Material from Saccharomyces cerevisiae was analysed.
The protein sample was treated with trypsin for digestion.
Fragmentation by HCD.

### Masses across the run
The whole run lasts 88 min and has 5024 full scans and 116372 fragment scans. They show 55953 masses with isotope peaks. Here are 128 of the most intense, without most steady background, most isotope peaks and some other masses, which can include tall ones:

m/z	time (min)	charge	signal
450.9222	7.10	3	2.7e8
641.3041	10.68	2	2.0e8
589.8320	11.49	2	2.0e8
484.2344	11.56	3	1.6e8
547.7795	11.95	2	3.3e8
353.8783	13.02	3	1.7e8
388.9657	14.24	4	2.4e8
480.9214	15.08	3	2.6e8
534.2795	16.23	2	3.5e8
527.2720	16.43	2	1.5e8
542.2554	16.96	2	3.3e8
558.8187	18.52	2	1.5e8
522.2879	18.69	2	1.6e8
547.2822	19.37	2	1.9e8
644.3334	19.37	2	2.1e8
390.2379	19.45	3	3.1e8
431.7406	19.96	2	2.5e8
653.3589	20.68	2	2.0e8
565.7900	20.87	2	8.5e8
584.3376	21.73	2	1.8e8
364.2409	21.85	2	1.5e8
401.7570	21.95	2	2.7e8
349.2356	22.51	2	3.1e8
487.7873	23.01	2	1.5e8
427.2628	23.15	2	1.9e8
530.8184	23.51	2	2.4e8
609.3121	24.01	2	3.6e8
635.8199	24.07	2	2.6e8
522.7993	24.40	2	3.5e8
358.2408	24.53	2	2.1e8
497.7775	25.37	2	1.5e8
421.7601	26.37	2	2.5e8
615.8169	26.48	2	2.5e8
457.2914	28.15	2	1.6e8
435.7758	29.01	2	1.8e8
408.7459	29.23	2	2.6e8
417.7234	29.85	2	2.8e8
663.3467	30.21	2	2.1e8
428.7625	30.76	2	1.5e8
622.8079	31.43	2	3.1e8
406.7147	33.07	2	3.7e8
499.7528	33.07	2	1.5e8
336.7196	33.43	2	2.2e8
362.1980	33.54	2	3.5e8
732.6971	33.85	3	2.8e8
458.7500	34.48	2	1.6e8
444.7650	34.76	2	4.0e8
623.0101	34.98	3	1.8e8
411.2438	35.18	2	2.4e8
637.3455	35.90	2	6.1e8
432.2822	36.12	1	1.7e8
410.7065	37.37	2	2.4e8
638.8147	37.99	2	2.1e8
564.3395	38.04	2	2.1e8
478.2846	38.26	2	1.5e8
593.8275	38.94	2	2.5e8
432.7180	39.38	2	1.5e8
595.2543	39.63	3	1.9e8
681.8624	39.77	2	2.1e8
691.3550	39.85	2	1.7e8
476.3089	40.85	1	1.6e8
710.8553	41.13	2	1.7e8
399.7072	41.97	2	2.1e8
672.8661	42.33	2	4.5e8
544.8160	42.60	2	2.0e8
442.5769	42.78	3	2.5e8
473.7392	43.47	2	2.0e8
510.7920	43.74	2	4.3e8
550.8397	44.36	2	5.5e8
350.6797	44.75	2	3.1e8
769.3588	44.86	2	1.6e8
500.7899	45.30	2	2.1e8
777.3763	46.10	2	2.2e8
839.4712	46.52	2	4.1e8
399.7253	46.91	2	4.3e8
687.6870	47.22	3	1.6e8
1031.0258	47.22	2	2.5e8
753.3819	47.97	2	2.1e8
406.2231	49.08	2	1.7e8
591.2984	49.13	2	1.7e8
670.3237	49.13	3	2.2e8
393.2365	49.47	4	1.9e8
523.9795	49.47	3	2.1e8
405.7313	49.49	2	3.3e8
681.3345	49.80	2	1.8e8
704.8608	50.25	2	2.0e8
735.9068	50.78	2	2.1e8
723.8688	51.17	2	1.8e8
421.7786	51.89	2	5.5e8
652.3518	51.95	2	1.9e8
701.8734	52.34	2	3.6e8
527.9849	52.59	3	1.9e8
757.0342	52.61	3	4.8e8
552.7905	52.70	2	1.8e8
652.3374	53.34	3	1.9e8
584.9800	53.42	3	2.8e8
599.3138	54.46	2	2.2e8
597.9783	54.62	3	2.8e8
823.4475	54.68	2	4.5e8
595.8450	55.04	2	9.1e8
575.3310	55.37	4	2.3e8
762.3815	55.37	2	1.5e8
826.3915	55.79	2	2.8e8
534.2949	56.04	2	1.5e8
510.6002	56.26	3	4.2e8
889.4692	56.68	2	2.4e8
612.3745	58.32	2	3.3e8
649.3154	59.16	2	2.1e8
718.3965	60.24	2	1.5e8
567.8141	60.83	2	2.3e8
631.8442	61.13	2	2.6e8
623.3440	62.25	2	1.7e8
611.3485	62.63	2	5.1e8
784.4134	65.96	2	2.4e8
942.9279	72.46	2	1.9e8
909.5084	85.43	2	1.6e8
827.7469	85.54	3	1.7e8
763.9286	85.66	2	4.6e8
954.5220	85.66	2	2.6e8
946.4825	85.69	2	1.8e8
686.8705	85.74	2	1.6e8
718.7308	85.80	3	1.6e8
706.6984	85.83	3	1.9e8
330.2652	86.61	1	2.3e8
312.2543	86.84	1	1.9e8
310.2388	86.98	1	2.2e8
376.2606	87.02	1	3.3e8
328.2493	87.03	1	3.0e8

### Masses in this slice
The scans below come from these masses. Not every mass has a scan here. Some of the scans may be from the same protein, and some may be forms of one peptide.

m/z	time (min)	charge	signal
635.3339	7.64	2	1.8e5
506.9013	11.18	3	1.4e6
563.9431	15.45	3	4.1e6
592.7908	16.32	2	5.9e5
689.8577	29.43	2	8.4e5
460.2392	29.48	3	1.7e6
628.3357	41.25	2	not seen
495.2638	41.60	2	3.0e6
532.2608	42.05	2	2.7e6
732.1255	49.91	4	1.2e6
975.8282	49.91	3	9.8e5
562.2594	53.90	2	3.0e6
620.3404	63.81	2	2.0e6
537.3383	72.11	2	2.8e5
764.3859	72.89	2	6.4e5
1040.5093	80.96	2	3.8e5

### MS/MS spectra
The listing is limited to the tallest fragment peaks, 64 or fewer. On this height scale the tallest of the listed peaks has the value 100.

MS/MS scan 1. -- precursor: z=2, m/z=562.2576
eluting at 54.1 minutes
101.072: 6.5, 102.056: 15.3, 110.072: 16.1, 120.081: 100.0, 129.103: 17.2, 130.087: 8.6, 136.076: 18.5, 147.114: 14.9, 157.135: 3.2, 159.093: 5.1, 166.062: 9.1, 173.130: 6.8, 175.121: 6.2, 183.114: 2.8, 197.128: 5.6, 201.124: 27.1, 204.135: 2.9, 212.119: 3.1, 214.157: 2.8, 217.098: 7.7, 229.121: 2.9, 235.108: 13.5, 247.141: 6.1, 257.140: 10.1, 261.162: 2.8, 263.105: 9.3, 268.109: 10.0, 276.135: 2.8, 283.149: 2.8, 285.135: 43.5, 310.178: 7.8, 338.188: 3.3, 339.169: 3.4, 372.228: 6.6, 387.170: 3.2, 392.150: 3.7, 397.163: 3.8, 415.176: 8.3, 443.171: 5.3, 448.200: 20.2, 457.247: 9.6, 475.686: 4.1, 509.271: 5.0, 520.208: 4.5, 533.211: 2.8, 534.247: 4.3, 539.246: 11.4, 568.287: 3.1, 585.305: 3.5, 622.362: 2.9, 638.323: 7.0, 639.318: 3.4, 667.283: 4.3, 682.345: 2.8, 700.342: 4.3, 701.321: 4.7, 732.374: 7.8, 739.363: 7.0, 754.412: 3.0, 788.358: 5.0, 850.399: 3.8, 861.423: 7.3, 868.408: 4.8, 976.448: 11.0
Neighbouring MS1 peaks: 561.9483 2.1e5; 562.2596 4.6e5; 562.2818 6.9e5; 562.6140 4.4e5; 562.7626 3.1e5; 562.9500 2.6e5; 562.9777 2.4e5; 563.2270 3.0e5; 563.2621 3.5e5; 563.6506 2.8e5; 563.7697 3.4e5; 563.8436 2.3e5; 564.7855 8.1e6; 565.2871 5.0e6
Marked peaks:
147.11  y1
310.18  y2
457.25  y3
585.31  y4
732.37  y5
861.42  y6
976.45  y7
263.11  b2
392.15  b3
667.28  b5
129.10  y1-H2O
130.09  y1-NH3
568.29  y4-NH3
235.11  a2
520.21  internal DEFQ
101.07  immonium Q
102.06  immonium E
120.08  immonium F
136.08  immonium Y
Best match: FDEFQFYK
Match probability: 0.90
From: Phosphatidate cytidylyltransferase, mitochondrial (TAM41, P53230)

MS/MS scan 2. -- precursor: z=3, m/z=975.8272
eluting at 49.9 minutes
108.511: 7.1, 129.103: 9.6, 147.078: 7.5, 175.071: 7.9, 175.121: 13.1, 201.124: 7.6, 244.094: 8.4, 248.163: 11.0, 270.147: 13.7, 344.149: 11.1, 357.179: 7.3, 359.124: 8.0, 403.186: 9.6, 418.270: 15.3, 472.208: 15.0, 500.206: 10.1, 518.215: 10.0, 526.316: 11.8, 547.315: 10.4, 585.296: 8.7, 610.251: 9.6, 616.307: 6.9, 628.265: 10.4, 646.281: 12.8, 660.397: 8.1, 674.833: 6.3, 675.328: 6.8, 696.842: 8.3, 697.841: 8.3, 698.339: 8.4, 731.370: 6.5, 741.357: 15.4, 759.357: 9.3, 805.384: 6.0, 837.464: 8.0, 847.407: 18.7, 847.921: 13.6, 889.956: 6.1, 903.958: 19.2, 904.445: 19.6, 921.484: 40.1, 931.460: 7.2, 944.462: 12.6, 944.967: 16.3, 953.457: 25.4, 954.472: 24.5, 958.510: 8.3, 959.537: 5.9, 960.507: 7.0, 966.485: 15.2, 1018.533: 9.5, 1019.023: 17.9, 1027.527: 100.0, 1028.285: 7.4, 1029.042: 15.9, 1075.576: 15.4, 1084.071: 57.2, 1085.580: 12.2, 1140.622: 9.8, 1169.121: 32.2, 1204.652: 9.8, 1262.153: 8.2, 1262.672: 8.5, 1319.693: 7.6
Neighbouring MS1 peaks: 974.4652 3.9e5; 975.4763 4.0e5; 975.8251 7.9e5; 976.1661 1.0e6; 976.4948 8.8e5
Marked peaks:
248.16  y2
418.27  y4
547.32  y5
660.40  y6
960.51  y8
921.48  y16++
1027.53  y18++
1084.07  y19++
1140.62  y20++
1169.12  y21++
1204.65  y22++
1262.15  y23++
1319.69  y24++
175.07  b2
403.19  b4
518.22  b5
646.28  b7
759.36  b8
129.10  y1-H2O
201.12  y4-NH3++
1018.53  y18-H2O++
1019.02  y18-NH3++
1075.58  y19-NH3++
270.15  b3-H2O
500.21  b5-H2O
628.27  b7-H2O
741.36  b8-H2O
147.08  a2
244.09  internal NE
344.15  internal IDD
357.18  internal INE
359.12  internal DDAG
Best match: SSIDDAGIIPDGTINERPNHYIEGITK
Match probability: 0.99
From: Phosphatidate cytidylyltransferase, mitochondrial (TAM41, P53230)

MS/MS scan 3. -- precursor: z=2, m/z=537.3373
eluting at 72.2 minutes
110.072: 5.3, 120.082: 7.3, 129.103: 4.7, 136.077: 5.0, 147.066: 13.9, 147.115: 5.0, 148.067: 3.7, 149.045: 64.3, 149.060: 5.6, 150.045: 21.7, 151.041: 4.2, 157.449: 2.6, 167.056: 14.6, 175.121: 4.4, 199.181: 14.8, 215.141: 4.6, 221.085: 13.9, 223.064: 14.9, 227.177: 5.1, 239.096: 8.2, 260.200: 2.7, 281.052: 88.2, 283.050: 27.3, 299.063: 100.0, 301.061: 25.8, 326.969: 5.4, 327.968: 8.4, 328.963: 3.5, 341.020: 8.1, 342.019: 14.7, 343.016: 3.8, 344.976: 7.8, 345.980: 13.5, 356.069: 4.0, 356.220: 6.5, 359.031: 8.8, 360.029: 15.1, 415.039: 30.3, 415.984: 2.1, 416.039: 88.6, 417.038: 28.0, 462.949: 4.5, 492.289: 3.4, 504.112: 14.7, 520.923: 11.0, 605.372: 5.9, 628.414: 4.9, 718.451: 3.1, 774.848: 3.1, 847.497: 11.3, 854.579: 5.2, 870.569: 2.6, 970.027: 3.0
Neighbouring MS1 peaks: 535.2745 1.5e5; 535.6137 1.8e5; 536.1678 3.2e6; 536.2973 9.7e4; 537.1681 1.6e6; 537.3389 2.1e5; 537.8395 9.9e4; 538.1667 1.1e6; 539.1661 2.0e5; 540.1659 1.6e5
Marked peaks:
147.12  y1
260.20  y2
492.29  y4
605.37  y5
718.45  y6
847.50  y7
227.18  b2
356.22  b3
129.10  y1-H2O
199.18  a2
Best match: LIEILMTIK
Match probability: 0.90
From: Protein arginine methyltransferase NDUFAF7 homolog, mitochondrial (YKL162C, P36052)

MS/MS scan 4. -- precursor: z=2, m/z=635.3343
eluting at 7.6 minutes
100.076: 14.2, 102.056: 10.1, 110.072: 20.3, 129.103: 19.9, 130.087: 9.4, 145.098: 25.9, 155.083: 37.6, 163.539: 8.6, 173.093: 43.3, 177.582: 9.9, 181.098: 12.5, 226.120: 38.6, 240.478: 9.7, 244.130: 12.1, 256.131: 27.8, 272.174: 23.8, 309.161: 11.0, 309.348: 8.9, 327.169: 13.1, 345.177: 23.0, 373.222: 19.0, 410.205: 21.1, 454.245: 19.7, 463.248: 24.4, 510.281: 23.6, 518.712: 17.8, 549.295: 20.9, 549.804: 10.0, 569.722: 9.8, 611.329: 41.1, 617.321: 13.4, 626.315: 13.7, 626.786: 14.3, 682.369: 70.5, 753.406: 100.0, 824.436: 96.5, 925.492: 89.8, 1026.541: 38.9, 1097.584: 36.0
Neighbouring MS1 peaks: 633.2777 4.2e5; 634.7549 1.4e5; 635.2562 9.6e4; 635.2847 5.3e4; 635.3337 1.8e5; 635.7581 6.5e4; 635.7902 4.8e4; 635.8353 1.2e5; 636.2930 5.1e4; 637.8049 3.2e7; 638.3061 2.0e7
Marked peaks:
925.49  y7
463.25  y7++
1026.54  y8
244.13  b2
345.18  b3
129.10  y1-H2O
130.09  y1-NH3
226.12  b2-H2O
327.17  b3-H2O
611.33  b5-H2O
Best match: KDTQRIYAM[Oxidation]K
Match probability: 0.50
Alternatives: DKTQRIYAM[Oxidation]K (prob. 0.05)
From: Serine/threonine-protein kinase SCH9 (SCH9, P11792), if the peptide is right

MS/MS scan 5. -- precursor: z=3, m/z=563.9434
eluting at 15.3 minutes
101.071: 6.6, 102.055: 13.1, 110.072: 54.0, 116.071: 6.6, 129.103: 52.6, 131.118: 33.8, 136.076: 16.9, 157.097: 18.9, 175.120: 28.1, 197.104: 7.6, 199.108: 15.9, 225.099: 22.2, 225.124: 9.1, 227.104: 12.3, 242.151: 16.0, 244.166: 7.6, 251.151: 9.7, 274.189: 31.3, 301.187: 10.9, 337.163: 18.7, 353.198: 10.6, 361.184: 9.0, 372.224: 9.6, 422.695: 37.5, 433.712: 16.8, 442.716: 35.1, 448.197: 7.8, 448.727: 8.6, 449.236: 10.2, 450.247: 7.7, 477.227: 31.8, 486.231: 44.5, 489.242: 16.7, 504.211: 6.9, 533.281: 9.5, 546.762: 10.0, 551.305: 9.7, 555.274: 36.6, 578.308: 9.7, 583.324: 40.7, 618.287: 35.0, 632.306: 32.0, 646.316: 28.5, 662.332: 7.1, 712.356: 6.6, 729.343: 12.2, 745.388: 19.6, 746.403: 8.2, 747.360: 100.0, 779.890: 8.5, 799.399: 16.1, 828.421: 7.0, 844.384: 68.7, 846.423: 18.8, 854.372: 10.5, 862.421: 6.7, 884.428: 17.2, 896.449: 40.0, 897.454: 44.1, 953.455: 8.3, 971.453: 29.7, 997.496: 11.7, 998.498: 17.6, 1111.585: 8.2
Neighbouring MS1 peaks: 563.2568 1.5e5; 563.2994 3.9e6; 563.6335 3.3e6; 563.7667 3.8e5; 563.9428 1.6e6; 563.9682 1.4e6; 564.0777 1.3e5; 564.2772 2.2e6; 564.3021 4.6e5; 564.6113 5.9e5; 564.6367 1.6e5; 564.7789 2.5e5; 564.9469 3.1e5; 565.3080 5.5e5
Marked peaks:
175.12  y1
361.18  y3
489.24  y4
618.29  y5
844.38  y7
422.70  y7++
632.31  b5
745.39  b6
486.23  b4-NH3
828.42  b7-H2O
504.21  internal PYNE
101.07  immonium Q
102.06  immonium E
136.08  immonium Y
Best match: KPYNELTPEEQGER
Match probability: 0.99
From: Mitochondrial import inner membrane translocase subunit TIM22 (TIM22, Q12328)
Apparently also in the isolation window: LQAQHLTPSEPNAGPK (3+), giving b2 242.15, y2 244.17, y3 301.19, y4 372.22, b5 578.31, y6 583.32, y8 799.40, y9 896.45, y10 997.50

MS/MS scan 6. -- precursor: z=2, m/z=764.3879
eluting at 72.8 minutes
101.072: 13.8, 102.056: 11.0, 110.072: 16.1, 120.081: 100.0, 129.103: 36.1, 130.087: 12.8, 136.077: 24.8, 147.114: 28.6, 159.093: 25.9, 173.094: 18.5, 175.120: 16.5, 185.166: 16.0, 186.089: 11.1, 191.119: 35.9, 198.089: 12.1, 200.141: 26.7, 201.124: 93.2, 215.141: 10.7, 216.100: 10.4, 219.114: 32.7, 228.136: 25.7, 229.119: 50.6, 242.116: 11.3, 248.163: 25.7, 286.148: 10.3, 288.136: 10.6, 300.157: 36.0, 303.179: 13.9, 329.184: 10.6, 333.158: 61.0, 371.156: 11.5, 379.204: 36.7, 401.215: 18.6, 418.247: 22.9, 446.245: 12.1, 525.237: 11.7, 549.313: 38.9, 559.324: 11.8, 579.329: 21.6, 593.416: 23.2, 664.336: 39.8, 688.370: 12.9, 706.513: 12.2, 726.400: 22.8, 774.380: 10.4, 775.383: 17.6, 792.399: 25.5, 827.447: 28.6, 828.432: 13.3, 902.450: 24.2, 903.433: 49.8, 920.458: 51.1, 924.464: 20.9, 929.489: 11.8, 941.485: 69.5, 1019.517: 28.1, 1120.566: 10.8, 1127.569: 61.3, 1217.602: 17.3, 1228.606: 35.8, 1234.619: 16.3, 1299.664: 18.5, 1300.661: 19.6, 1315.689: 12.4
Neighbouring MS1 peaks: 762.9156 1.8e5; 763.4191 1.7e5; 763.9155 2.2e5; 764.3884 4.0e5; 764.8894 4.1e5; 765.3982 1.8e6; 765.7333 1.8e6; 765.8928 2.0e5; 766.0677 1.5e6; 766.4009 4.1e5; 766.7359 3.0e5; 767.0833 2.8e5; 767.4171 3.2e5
Marked peaks:
175.12  y1
303.18  y3
579.33  y5
726.40  y6
827.45  y7
941.49  y8
1127.57  y9
1228.61  y10
1299.66  y11
229.12  b2
300.16  b3
286.15  y3-NH3
924.46  y8-NH3
201.12  a2
120.08  immonium F
136.08  immonium Y
159.09  immonium W
1300.66  y11 13C
Best match: DIATWNTFYLAGR
Match probability: 0.99
From: Phosphatidate cytidylyltransferase, mitochondrial (TAM41, P53230)

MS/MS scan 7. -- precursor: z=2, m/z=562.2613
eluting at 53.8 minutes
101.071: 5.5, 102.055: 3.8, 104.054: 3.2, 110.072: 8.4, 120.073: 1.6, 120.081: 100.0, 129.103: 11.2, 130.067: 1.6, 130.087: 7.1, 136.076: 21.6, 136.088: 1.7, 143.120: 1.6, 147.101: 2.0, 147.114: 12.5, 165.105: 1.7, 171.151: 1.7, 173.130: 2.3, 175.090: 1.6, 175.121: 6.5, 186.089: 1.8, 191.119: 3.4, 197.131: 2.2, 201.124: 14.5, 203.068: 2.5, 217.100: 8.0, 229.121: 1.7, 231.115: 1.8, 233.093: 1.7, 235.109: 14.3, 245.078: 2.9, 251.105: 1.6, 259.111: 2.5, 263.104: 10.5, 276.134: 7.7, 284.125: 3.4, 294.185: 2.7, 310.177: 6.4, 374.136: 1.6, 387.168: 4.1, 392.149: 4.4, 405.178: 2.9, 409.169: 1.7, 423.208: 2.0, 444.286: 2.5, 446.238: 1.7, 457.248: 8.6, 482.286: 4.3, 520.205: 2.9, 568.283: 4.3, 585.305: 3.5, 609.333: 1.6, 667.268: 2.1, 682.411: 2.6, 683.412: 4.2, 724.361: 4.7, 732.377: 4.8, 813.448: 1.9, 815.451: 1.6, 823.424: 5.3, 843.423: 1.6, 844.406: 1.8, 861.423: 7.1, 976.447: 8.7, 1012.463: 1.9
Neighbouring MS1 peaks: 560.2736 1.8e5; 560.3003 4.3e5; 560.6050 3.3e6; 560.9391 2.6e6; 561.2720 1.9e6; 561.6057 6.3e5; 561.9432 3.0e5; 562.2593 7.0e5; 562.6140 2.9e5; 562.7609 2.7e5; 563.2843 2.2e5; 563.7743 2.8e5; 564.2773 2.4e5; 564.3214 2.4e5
Same precursor as scan 1 and at about the same time. The peaks in common include scan 1's b5, y1, y2, y3, y4, y5, y6 and y7.
Marked peaks:
147.11  y1
310.18  y2
457.25  y3
585.31  y4
732.38  y5
861.42  y6
976.45  y7
263.10  b2
392.15  b3
667.27  b5
129.10  y1-H2O
130.09  y1-NH3
568.28  y4-NH3
374.14  b3-H2O
235.11  a2
245.08  internal DE
276.13  internal FQ
387.17  internal EFQ-H2O
405.18  internal EFQ
423.21  internal FQF
520.21  internal DEFQ
101.07  immonium Q
102.06  immonium E
120.08  immonium F
136.08  immonium Y
Best match: FDEFQFYK
Match probability: 0.99
From: Phosphatidate cytidylyltransferase, mitochondrial (TAM41, P53230)

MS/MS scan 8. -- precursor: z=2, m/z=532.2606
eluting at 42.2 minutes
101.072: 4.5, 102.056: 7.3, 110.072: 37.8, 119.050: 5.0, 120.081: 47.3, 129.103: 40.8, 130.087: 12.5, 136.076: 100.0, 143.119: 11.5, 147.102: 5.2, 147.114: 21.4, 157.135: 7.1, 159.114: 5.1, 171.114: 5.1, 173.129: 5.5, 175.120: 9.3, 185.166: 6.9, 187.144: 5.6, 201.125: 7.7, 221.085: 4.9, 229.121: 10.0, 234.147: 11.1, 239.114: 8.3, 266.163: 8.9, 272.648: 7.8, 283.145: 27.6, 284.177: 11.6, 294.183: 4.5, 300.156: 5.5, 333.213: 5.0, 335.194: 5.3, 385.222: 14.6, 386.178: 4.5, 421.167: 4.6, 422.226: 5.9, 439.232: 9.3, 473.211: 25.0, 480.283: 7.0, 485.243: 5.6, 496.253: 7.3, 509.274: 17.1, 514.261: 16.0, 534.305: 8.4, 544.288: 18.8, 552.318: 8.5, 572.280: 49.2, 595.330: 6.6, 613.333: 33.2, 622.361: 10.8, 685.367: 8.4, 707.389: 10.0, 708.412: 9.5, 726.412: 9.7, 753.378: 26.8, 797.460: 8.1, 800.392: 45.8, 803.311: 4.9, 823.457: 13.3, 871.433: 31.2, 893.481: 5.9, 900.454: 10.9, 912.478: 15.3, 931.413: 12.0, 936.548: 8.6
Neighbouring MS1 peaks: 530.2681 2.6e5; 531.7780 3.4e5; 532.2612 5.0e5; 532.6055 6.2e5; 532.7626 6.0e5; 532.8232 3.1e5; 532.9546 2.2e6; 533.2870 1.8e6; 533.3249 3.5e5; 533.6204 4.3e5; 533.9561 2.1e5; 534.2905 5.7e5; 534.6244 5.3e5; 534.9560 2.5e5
Marked peaks:
147.11  y1
234.15  y2
333.21  y3
480.28  y4
753.38  y7
900.45  y8
129.10  y1-H2O
130.09  y1-NH3
283.15  a2
102.06  immonium E
120.08  immonium F
136.08  immonium Y
Best match: YFGSEFVSK
Match probability: 0.99
From: Phosphatidate cytidylyltransferase, mitochondrial (TAM41, P53230)

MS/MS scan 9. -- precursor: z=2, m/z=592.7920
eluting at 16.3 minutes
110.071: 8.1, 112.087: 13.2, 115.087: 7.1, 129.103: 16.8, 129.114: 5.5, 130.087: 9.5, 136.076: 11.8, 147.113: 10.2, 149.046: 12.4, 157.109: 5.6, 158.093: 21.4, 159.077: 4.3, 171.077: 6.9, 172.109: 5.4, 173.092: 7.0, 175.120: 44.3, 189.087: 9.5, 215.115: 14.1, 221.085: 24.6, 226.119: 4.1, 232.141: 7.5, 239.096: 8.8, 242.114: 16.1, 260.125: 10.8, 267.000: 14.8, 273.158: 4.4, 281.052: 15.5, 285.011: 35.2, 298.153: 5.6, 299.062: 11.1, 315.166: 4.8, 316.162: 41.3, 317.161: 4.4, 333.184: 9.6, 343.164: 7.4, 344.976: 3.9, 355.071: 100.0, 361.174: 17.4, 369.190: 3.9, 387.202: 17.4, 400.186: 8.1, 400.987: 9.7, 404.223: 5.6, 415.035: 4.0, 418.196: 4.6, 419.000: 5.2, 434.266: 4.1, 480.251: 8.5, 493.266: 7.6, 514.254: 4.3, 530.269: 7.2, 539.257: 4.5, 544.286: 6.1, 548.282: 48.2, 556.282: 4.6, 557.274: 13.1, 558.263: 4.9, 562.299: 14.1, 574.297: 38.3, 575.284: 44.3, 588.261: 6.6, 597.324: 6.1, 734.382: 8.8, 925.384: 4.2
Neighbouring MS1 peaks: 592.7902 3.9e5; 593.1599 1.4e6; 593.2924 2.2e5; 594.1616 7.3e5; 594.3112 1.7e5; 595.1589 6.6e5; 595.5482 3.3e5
Marked peaks:
147.11  y1
434.27  y4
597.32  y5
734.38  y6
480.25  y8++
588.26  b5
925.38  b8
129.10  y1-H2O
130.09  y1-NH3
110.07  immonium H
136.08  immonium Y
Best match: [Gln->pyro-Glu]-QNPQHYSSLK
Match probability: 0.90
From: Phosphatidate cytidylyltransferase, mitochondrial (TAM41, P53230)

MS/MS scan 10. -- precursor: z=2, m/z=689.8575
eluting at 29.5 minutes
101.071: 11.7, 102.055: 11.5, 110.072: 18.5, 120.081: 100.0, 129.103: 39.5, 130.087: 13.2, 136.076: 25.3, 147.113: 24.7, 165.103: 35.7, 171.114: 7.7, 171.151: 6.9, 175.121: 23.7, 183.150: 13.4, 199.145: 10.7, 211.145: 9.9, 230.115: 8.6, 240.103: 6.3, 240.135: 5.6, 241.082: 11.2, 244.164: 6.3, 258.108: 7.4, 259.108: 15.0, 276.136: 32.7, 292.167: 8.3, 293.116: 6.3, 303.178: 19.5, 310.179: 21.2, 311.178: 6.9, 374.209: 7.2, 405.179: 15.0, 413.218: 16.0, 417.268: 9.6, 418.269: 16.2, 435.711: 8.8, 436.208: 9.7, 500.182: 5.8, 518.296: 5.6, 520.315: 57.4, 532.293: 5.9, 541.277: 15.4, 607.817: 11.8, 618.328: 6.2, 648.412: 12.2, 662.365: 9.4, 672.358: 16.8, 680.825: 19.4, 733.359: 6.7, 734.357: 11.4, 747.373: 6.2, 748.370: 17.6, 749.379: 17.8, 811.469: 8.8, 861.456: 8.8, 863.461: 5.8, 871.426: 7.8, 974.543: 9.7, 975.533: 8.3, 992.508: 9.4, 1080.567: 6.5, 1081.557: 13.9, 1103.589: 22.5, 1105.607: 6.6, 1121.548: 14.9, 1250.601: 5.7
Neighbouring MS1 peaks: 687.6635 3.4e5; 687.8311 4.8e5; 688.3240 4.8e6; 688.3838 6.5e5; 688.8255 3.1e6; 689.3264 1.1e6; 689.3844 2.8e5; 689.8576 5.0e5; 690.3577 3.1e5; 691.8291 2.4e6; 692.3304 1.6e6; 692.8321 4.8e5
Marked peaks:
147.11  y1
310.18  y2
520.32  y4
648.41  y5
811.47  y6
974.54  y7
1103.59  y8
276.14  b2
405.18  b3
129.10  y1-H2O
130.09  y1-NH3
292.17  y2-H2O
607.82  y9-NH3++
259.11  b2-NH3
374.21  internal PIY
101.07  immonium Q
102.06  immonium E
120.08  immonium F
136.08  immonium Y
Best match: FQEYYKPIYK
Match probability: 0.99
From: Phosphatidate cytidylyltransferase, mitochondrial (TAM41, P53230)

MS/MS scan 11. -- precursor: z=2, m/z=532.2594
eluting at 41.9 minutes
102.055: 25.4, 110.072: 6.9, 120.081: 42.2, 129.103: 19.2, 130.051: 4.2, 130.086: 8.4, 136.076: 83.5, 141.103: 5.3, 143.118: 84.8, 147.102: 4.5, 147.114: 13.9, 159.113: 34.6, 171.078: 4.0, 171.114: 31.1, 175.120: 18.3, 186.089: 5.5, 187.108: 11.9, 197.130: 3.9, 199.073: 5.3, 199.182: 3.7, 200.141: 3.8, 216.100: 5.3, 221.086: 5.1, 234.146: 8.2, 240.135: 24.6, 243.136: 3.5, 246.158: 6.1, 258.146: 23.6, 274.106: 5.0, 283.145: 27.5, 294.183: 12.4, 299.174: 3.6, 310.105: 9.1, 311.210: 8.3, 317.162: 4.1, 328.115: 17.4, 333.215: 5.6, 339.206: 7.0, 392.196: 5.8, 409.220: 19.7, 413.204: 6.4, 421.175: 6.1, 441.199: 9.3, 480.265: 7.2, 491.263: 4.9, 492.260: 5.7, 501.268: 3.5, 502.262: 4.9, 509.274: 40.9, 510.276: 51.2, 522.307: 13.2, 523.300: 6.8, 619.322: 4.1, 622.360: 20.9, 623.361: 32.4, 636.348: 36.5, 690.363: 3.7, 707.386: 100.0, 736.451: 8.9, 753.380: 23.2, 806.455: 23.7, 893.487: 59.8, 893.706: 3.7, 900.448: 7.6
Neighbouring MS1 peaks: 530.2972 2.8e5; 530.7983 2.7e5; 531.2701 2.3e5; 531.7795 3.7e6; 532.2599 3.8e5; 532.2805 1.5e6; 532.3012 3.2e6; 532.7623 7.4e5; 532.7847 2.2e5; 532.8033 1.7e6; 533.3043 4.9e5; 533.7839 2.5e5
Same precursor as scan 8 and at about the same time. Recurring here: scan 8's y1, y2, y3, y7 and y8.
Marked peaks:
147.11  y1
234.15  y2
333.22  y3
753.38  y7
900.45  y8
129.10  y1-H2O
130.09  y1-NH3
283.15  a2
102.06  immonium E
120.08  immonium F
136.08  immonium Y
Best match: YFGSEFVSK
Match probability: 0.99
From: Phosphatidate cytidylyltransferase, mitochondrial (TAM41, P53230)
Apparently also in the isolation window: GLSVANIYAR (2+), giving b2 171.11, y1 175.12, y2 246.16, b3 258.15, y3 409.22, y4 522.31, y5 636.35, y6 707.39, y7 806.46, y8 893.49

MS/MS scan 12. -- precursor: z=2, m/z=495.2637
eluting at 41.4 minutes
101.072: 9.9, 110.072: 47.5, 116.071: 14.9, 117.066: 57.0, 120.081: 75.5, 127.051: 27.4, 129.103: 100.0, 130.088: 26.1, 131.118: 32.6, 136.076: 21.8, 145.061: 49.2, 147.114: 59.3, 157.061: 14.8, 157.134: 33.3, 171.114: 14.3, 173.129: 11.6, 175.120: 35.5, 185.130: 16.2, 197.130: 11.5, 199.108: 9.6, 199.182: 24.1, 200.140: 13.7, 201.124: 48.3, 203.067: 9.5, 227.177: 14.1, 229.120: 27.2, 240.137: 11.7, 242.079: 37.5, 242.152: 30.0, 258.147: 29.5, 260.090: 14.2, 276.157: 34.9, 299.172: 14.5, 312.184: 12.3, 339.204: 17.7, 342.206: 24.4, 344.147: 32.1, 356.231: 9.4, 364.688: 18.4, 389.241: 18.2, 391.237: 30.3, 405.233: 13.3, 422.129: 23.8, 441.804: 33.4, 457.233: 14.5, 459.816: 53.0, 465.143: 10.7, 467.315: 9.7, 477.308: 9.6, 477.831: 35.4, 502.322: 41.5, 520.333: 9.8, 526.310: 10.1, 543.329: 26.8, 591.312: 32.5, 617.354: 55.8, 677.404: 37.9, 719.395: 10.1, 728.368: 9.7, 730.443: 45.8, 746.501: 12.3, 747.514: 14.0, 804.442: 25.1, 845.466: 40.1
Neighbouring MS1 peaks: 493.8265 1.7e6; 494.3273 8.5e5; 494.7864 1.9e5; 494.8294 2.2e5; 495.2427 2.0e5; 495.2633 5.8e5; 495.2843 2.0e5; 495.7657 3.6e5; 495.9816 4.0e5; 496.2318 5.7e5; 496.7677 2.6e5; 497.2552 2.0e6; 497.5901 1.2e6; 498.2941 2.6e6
Marked peaks:
147.11  y1
276.16  y2
389.24  y3
502.32  y4
617.35  y5
730.44  y6
845.47  y7
145.06  b2
260.09  b3
129.10  y1-H2O
130.09  y1-NH3
258.15  y2-H2O
127.05  b2-H2O
242.08  b3-H2O
117.07  a2
342.21  internal LDL
344.15  internal DLD
457.23  internal DLDL
Best match: GSDLDLLEK
Match probability: 0.99
From: Phosphatidate cytidylyltransferase, mitochondrial (TAM41, P53230)

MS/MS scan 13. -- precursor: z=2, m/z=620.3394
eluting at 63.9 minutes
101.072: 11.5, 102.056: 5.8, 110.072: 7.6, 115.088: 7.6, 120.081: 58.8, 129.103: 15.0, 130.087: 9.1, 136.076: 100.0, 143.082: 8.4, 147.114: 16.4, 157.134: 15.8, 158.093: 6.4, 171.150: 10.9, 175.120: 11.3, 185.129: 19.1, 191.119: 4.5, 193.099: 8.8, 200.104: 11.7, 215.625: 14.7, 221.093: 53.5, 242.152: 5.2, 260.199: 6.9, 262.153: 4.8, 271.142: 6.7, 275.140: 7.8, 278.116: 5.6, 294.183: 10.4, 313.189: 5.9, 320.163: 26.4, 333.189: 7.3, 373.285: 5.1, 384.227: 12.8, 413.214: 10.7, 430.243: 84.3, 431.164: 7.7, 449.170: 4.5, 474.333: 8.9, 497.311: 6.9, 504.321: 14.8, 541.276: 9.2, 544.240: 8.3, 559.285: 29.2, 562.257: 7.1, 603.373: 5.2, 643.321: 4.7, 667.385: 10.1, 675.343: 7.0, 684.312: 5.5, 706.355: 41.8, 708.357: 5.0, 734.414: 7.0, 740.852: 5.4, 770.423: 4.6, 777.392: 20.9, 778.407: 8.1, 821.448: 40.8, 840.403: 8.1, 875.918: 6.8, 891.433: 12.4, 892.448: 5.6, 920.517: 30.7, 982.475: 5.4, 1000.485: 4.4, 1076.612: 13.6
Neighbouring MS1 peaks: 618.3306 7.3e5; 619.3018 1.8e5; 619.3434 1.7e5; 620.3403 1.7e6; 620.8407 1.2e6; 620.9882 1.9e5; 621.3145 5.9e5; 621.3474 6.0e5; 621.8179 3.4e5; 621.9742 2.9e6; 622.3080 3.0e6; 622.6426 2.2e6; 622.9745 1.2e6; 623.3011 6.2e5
Marked peaks:
147.11  y1
260.20  y2
373.29  y3
474.33  y4
603.37  y5
734.41  y6
821.45  y7
920.52  y8
1076.61  y10
221.09  b2
320.16  b3
129.10  y1-H2O
130.09  y1-NH3
193.10  a2
449.17  internal SMET
102.06  immonium E
136.08  immonium Y
Best match: YGVVSMETLLK
Match probability: 0.99
From: Phosphatidate cytidylyltransferase, mitochondrial (TAM41, P53230)

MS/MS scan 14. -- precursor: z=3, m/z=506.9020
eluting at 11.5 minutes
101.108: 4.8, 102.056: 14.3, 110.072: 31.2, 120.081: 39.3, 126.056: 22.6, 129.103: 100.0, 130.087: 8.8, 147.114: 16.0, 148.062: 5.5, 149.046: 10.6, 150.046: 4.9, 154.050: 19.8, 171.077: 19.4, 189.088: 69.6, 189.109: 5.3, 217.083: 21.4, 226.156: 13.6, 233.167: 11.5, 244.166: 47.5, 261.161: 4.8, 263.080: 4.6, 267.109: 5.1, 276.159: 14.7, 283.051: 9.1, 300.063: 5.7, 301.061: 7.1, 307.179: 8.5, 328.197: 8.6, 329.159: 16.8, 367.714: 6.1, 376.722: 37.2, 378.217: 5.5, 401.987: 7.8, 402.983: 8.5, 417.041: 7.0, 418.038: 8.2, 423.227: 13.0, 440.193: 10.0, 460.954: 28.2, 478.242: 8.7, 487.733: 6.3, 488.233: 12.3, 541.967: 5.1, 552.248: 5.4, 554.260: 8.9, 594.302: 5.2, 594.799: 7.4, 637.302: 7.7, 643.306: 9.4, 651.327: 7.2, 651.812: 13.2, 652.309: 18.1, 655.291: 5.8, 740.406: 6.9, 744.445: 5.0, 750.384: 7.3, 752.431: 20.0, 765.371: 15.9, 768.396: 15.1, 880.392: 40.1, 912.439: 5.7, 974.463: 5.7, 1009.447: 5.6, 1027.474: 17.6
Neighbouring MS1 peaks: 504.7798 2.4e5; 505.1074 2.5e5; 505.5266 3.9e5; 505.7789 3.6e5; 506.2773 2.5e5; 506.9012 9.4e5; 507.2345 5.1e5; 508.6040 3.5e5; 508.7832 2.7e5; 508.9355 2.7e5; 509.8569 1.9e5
Marked peaks:
148.06  y1
276.16  y2
423.23  y3
974.46  y8
487.73  y8++
594.30  y10++
651.81  y11++
217.08  b2
643.31  y11-NH3++
189.09  a2
329.16  internal DGR
552.25  internal PPQND
101.11  immonium K
102.06  immonium E
120.08  immonium F
594.80  y10++ 13C
652.31  y11++ 13C
Best match: SEDGRPPQNDFKE
Match probability: 0.99
From: Mitochondrial import inner membrane translocase subunit TIM22 (TIM22, Q12328)

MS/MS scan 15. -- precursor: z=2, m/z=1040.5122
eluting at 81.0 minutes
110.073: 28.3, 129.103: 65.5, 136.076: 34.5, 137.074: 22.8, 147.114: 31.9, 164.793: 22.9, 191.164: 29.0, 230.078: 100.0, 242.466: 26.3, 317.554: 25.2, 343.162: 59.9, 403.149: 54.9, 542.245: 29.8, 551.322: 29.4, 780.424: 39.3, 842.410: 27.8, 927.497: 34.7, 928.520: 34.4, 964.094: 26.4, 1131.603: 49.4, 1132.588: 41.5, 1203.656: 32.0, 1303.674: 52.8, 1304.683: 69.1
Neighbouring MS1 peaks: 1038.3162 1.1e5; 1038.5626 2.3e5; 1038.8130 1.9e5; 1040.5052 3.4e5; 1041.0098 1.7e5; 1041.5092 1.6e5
Marked peaks:
147.11  y1
551.32  y5
780.42  y8
927.50  y9
1303.67  y13
230.08  b2
343.16  b3
129.10  y1-H2O
136.08  immonium Y
1304.68  y13 13C
Best match: NDIYN[Deamidated]GVTAGFFTGAGLAYK
Match probability: 0.85
From: Mitochondrial import inner membrane translocase subunit TIM22 (TIM22, Q12328)

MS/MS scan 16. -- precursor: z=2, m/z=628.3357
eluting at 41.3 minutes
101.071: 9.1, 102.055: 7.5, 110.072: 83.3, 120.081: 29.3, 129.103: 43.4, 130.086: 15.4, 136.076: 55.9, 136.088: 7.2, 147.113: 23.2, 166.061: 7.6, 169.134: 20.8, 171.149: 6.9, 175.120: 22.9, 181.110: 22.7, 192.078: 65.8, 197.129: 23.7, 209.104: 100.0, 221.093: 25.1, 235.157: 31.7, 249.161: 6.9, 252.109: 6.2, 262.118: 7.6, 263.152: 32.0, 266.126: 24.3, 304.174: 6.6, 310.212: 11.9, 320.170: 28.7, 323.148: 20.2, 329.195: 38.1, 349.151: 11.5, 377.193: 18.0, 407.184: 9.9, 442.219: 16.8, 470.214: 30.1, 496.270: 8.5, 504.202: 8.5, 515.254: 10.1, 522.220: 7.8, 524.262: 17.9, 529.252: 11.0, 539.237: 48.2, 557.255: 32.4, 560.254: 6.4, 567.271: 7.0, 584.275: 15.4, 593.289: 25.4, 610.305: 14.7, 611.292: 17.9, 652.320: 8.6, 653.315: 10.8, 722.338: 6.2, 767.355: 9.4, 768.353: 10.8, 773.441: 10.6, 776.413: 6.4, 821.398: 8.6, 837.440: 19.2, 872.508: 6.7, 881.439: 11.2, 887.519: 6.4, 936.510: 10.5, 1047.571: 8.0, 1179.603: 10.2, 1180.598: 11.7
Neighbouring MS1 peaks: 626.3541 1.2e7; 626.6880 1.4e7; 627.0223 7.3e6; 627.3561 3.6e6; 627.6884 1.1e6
Against scan 13, the neutral mass is about 15.99 Da heavier. Shared peaks include that scan's b2 and y1. Moved by the same mass: that scan's y7 to 837.44, y8 to 936.51.
Marked peaks:
147.11  y1
837.44  y7
936.51  y8
221.09  b2
129.10  y1-H2O
130.09  y1-NH3
773.44  y7-CH4SO
872.51  y8-CH4SO
102.06  immonium E
136.08  immonium Y
Best match: YGVVSM[Oxidation]ETLLK
Match probability: 0.90
From: Phosphatidate cytidylyltransferase, mitochondrial (TAM41, P53230)

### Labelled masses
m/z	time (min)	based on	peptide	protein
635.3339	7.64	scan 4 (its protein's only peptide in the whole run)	KDTQRIYAM[Oxidation]K (uncertain)	SCH9, if the peptide is right (rests on one peptide)
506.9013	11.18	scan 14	SEDGRPPQNDFKE	TIM22
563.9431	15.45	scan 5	KPYNELTPEEQGER	TIM22
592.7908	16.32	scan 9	[Gln->pyro-Glu]-QNPQHYSSLK	TAM41
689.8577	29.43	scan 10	FQEYYKPIYK	TAM41
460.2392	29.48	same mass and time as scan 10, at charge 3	FQEYYKPIYK	TAM41
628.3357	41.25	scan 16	YGVVSM[Oxidation]ETLLK	TAM41
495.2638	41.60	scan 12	GSDLDLLEK	TAM41
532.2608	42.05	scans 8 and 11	YFGSEFVSK	TAM41
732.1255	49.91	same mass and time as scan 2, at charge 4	SSIDDAGIIPDGTINERPNHYIEGITK	TAM41
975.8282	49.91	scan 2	SSIDDAGIIPDGTINERPNHYIEGITK	TAM41
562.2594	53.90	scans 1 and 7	FDEFQFYK	TAM41
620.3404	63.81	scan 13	YGVVSMETLLK	TAM41
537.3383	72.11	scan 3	LIEILMTIK	YKL162C
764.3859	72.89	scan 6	DIATWNTFYLAGR	TAM41
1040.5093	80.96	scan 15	NDIYN[Deamidated]GVTAGFFTGAGLAYK	TIM22

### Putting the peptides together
- Scans 1, 2, 6, 7, 8, 9, 10, 11, 12, 13 and 16: 8 peptides of Phosphatidate cytidylyltransferase, mitochondrial (TAM41, P53230). These scans cover residues 36-71, 168-186, 209-232, 273-280 and 314-323 of its 385 residues.
- Scans 5, 14 and 15: 3 peptides of Mitochondrial import inner membrane translocase subunit TIM22 (TIM22, Q12328). These scans cover residues 17-30, 150-169 and 195-207 of its 207 residues.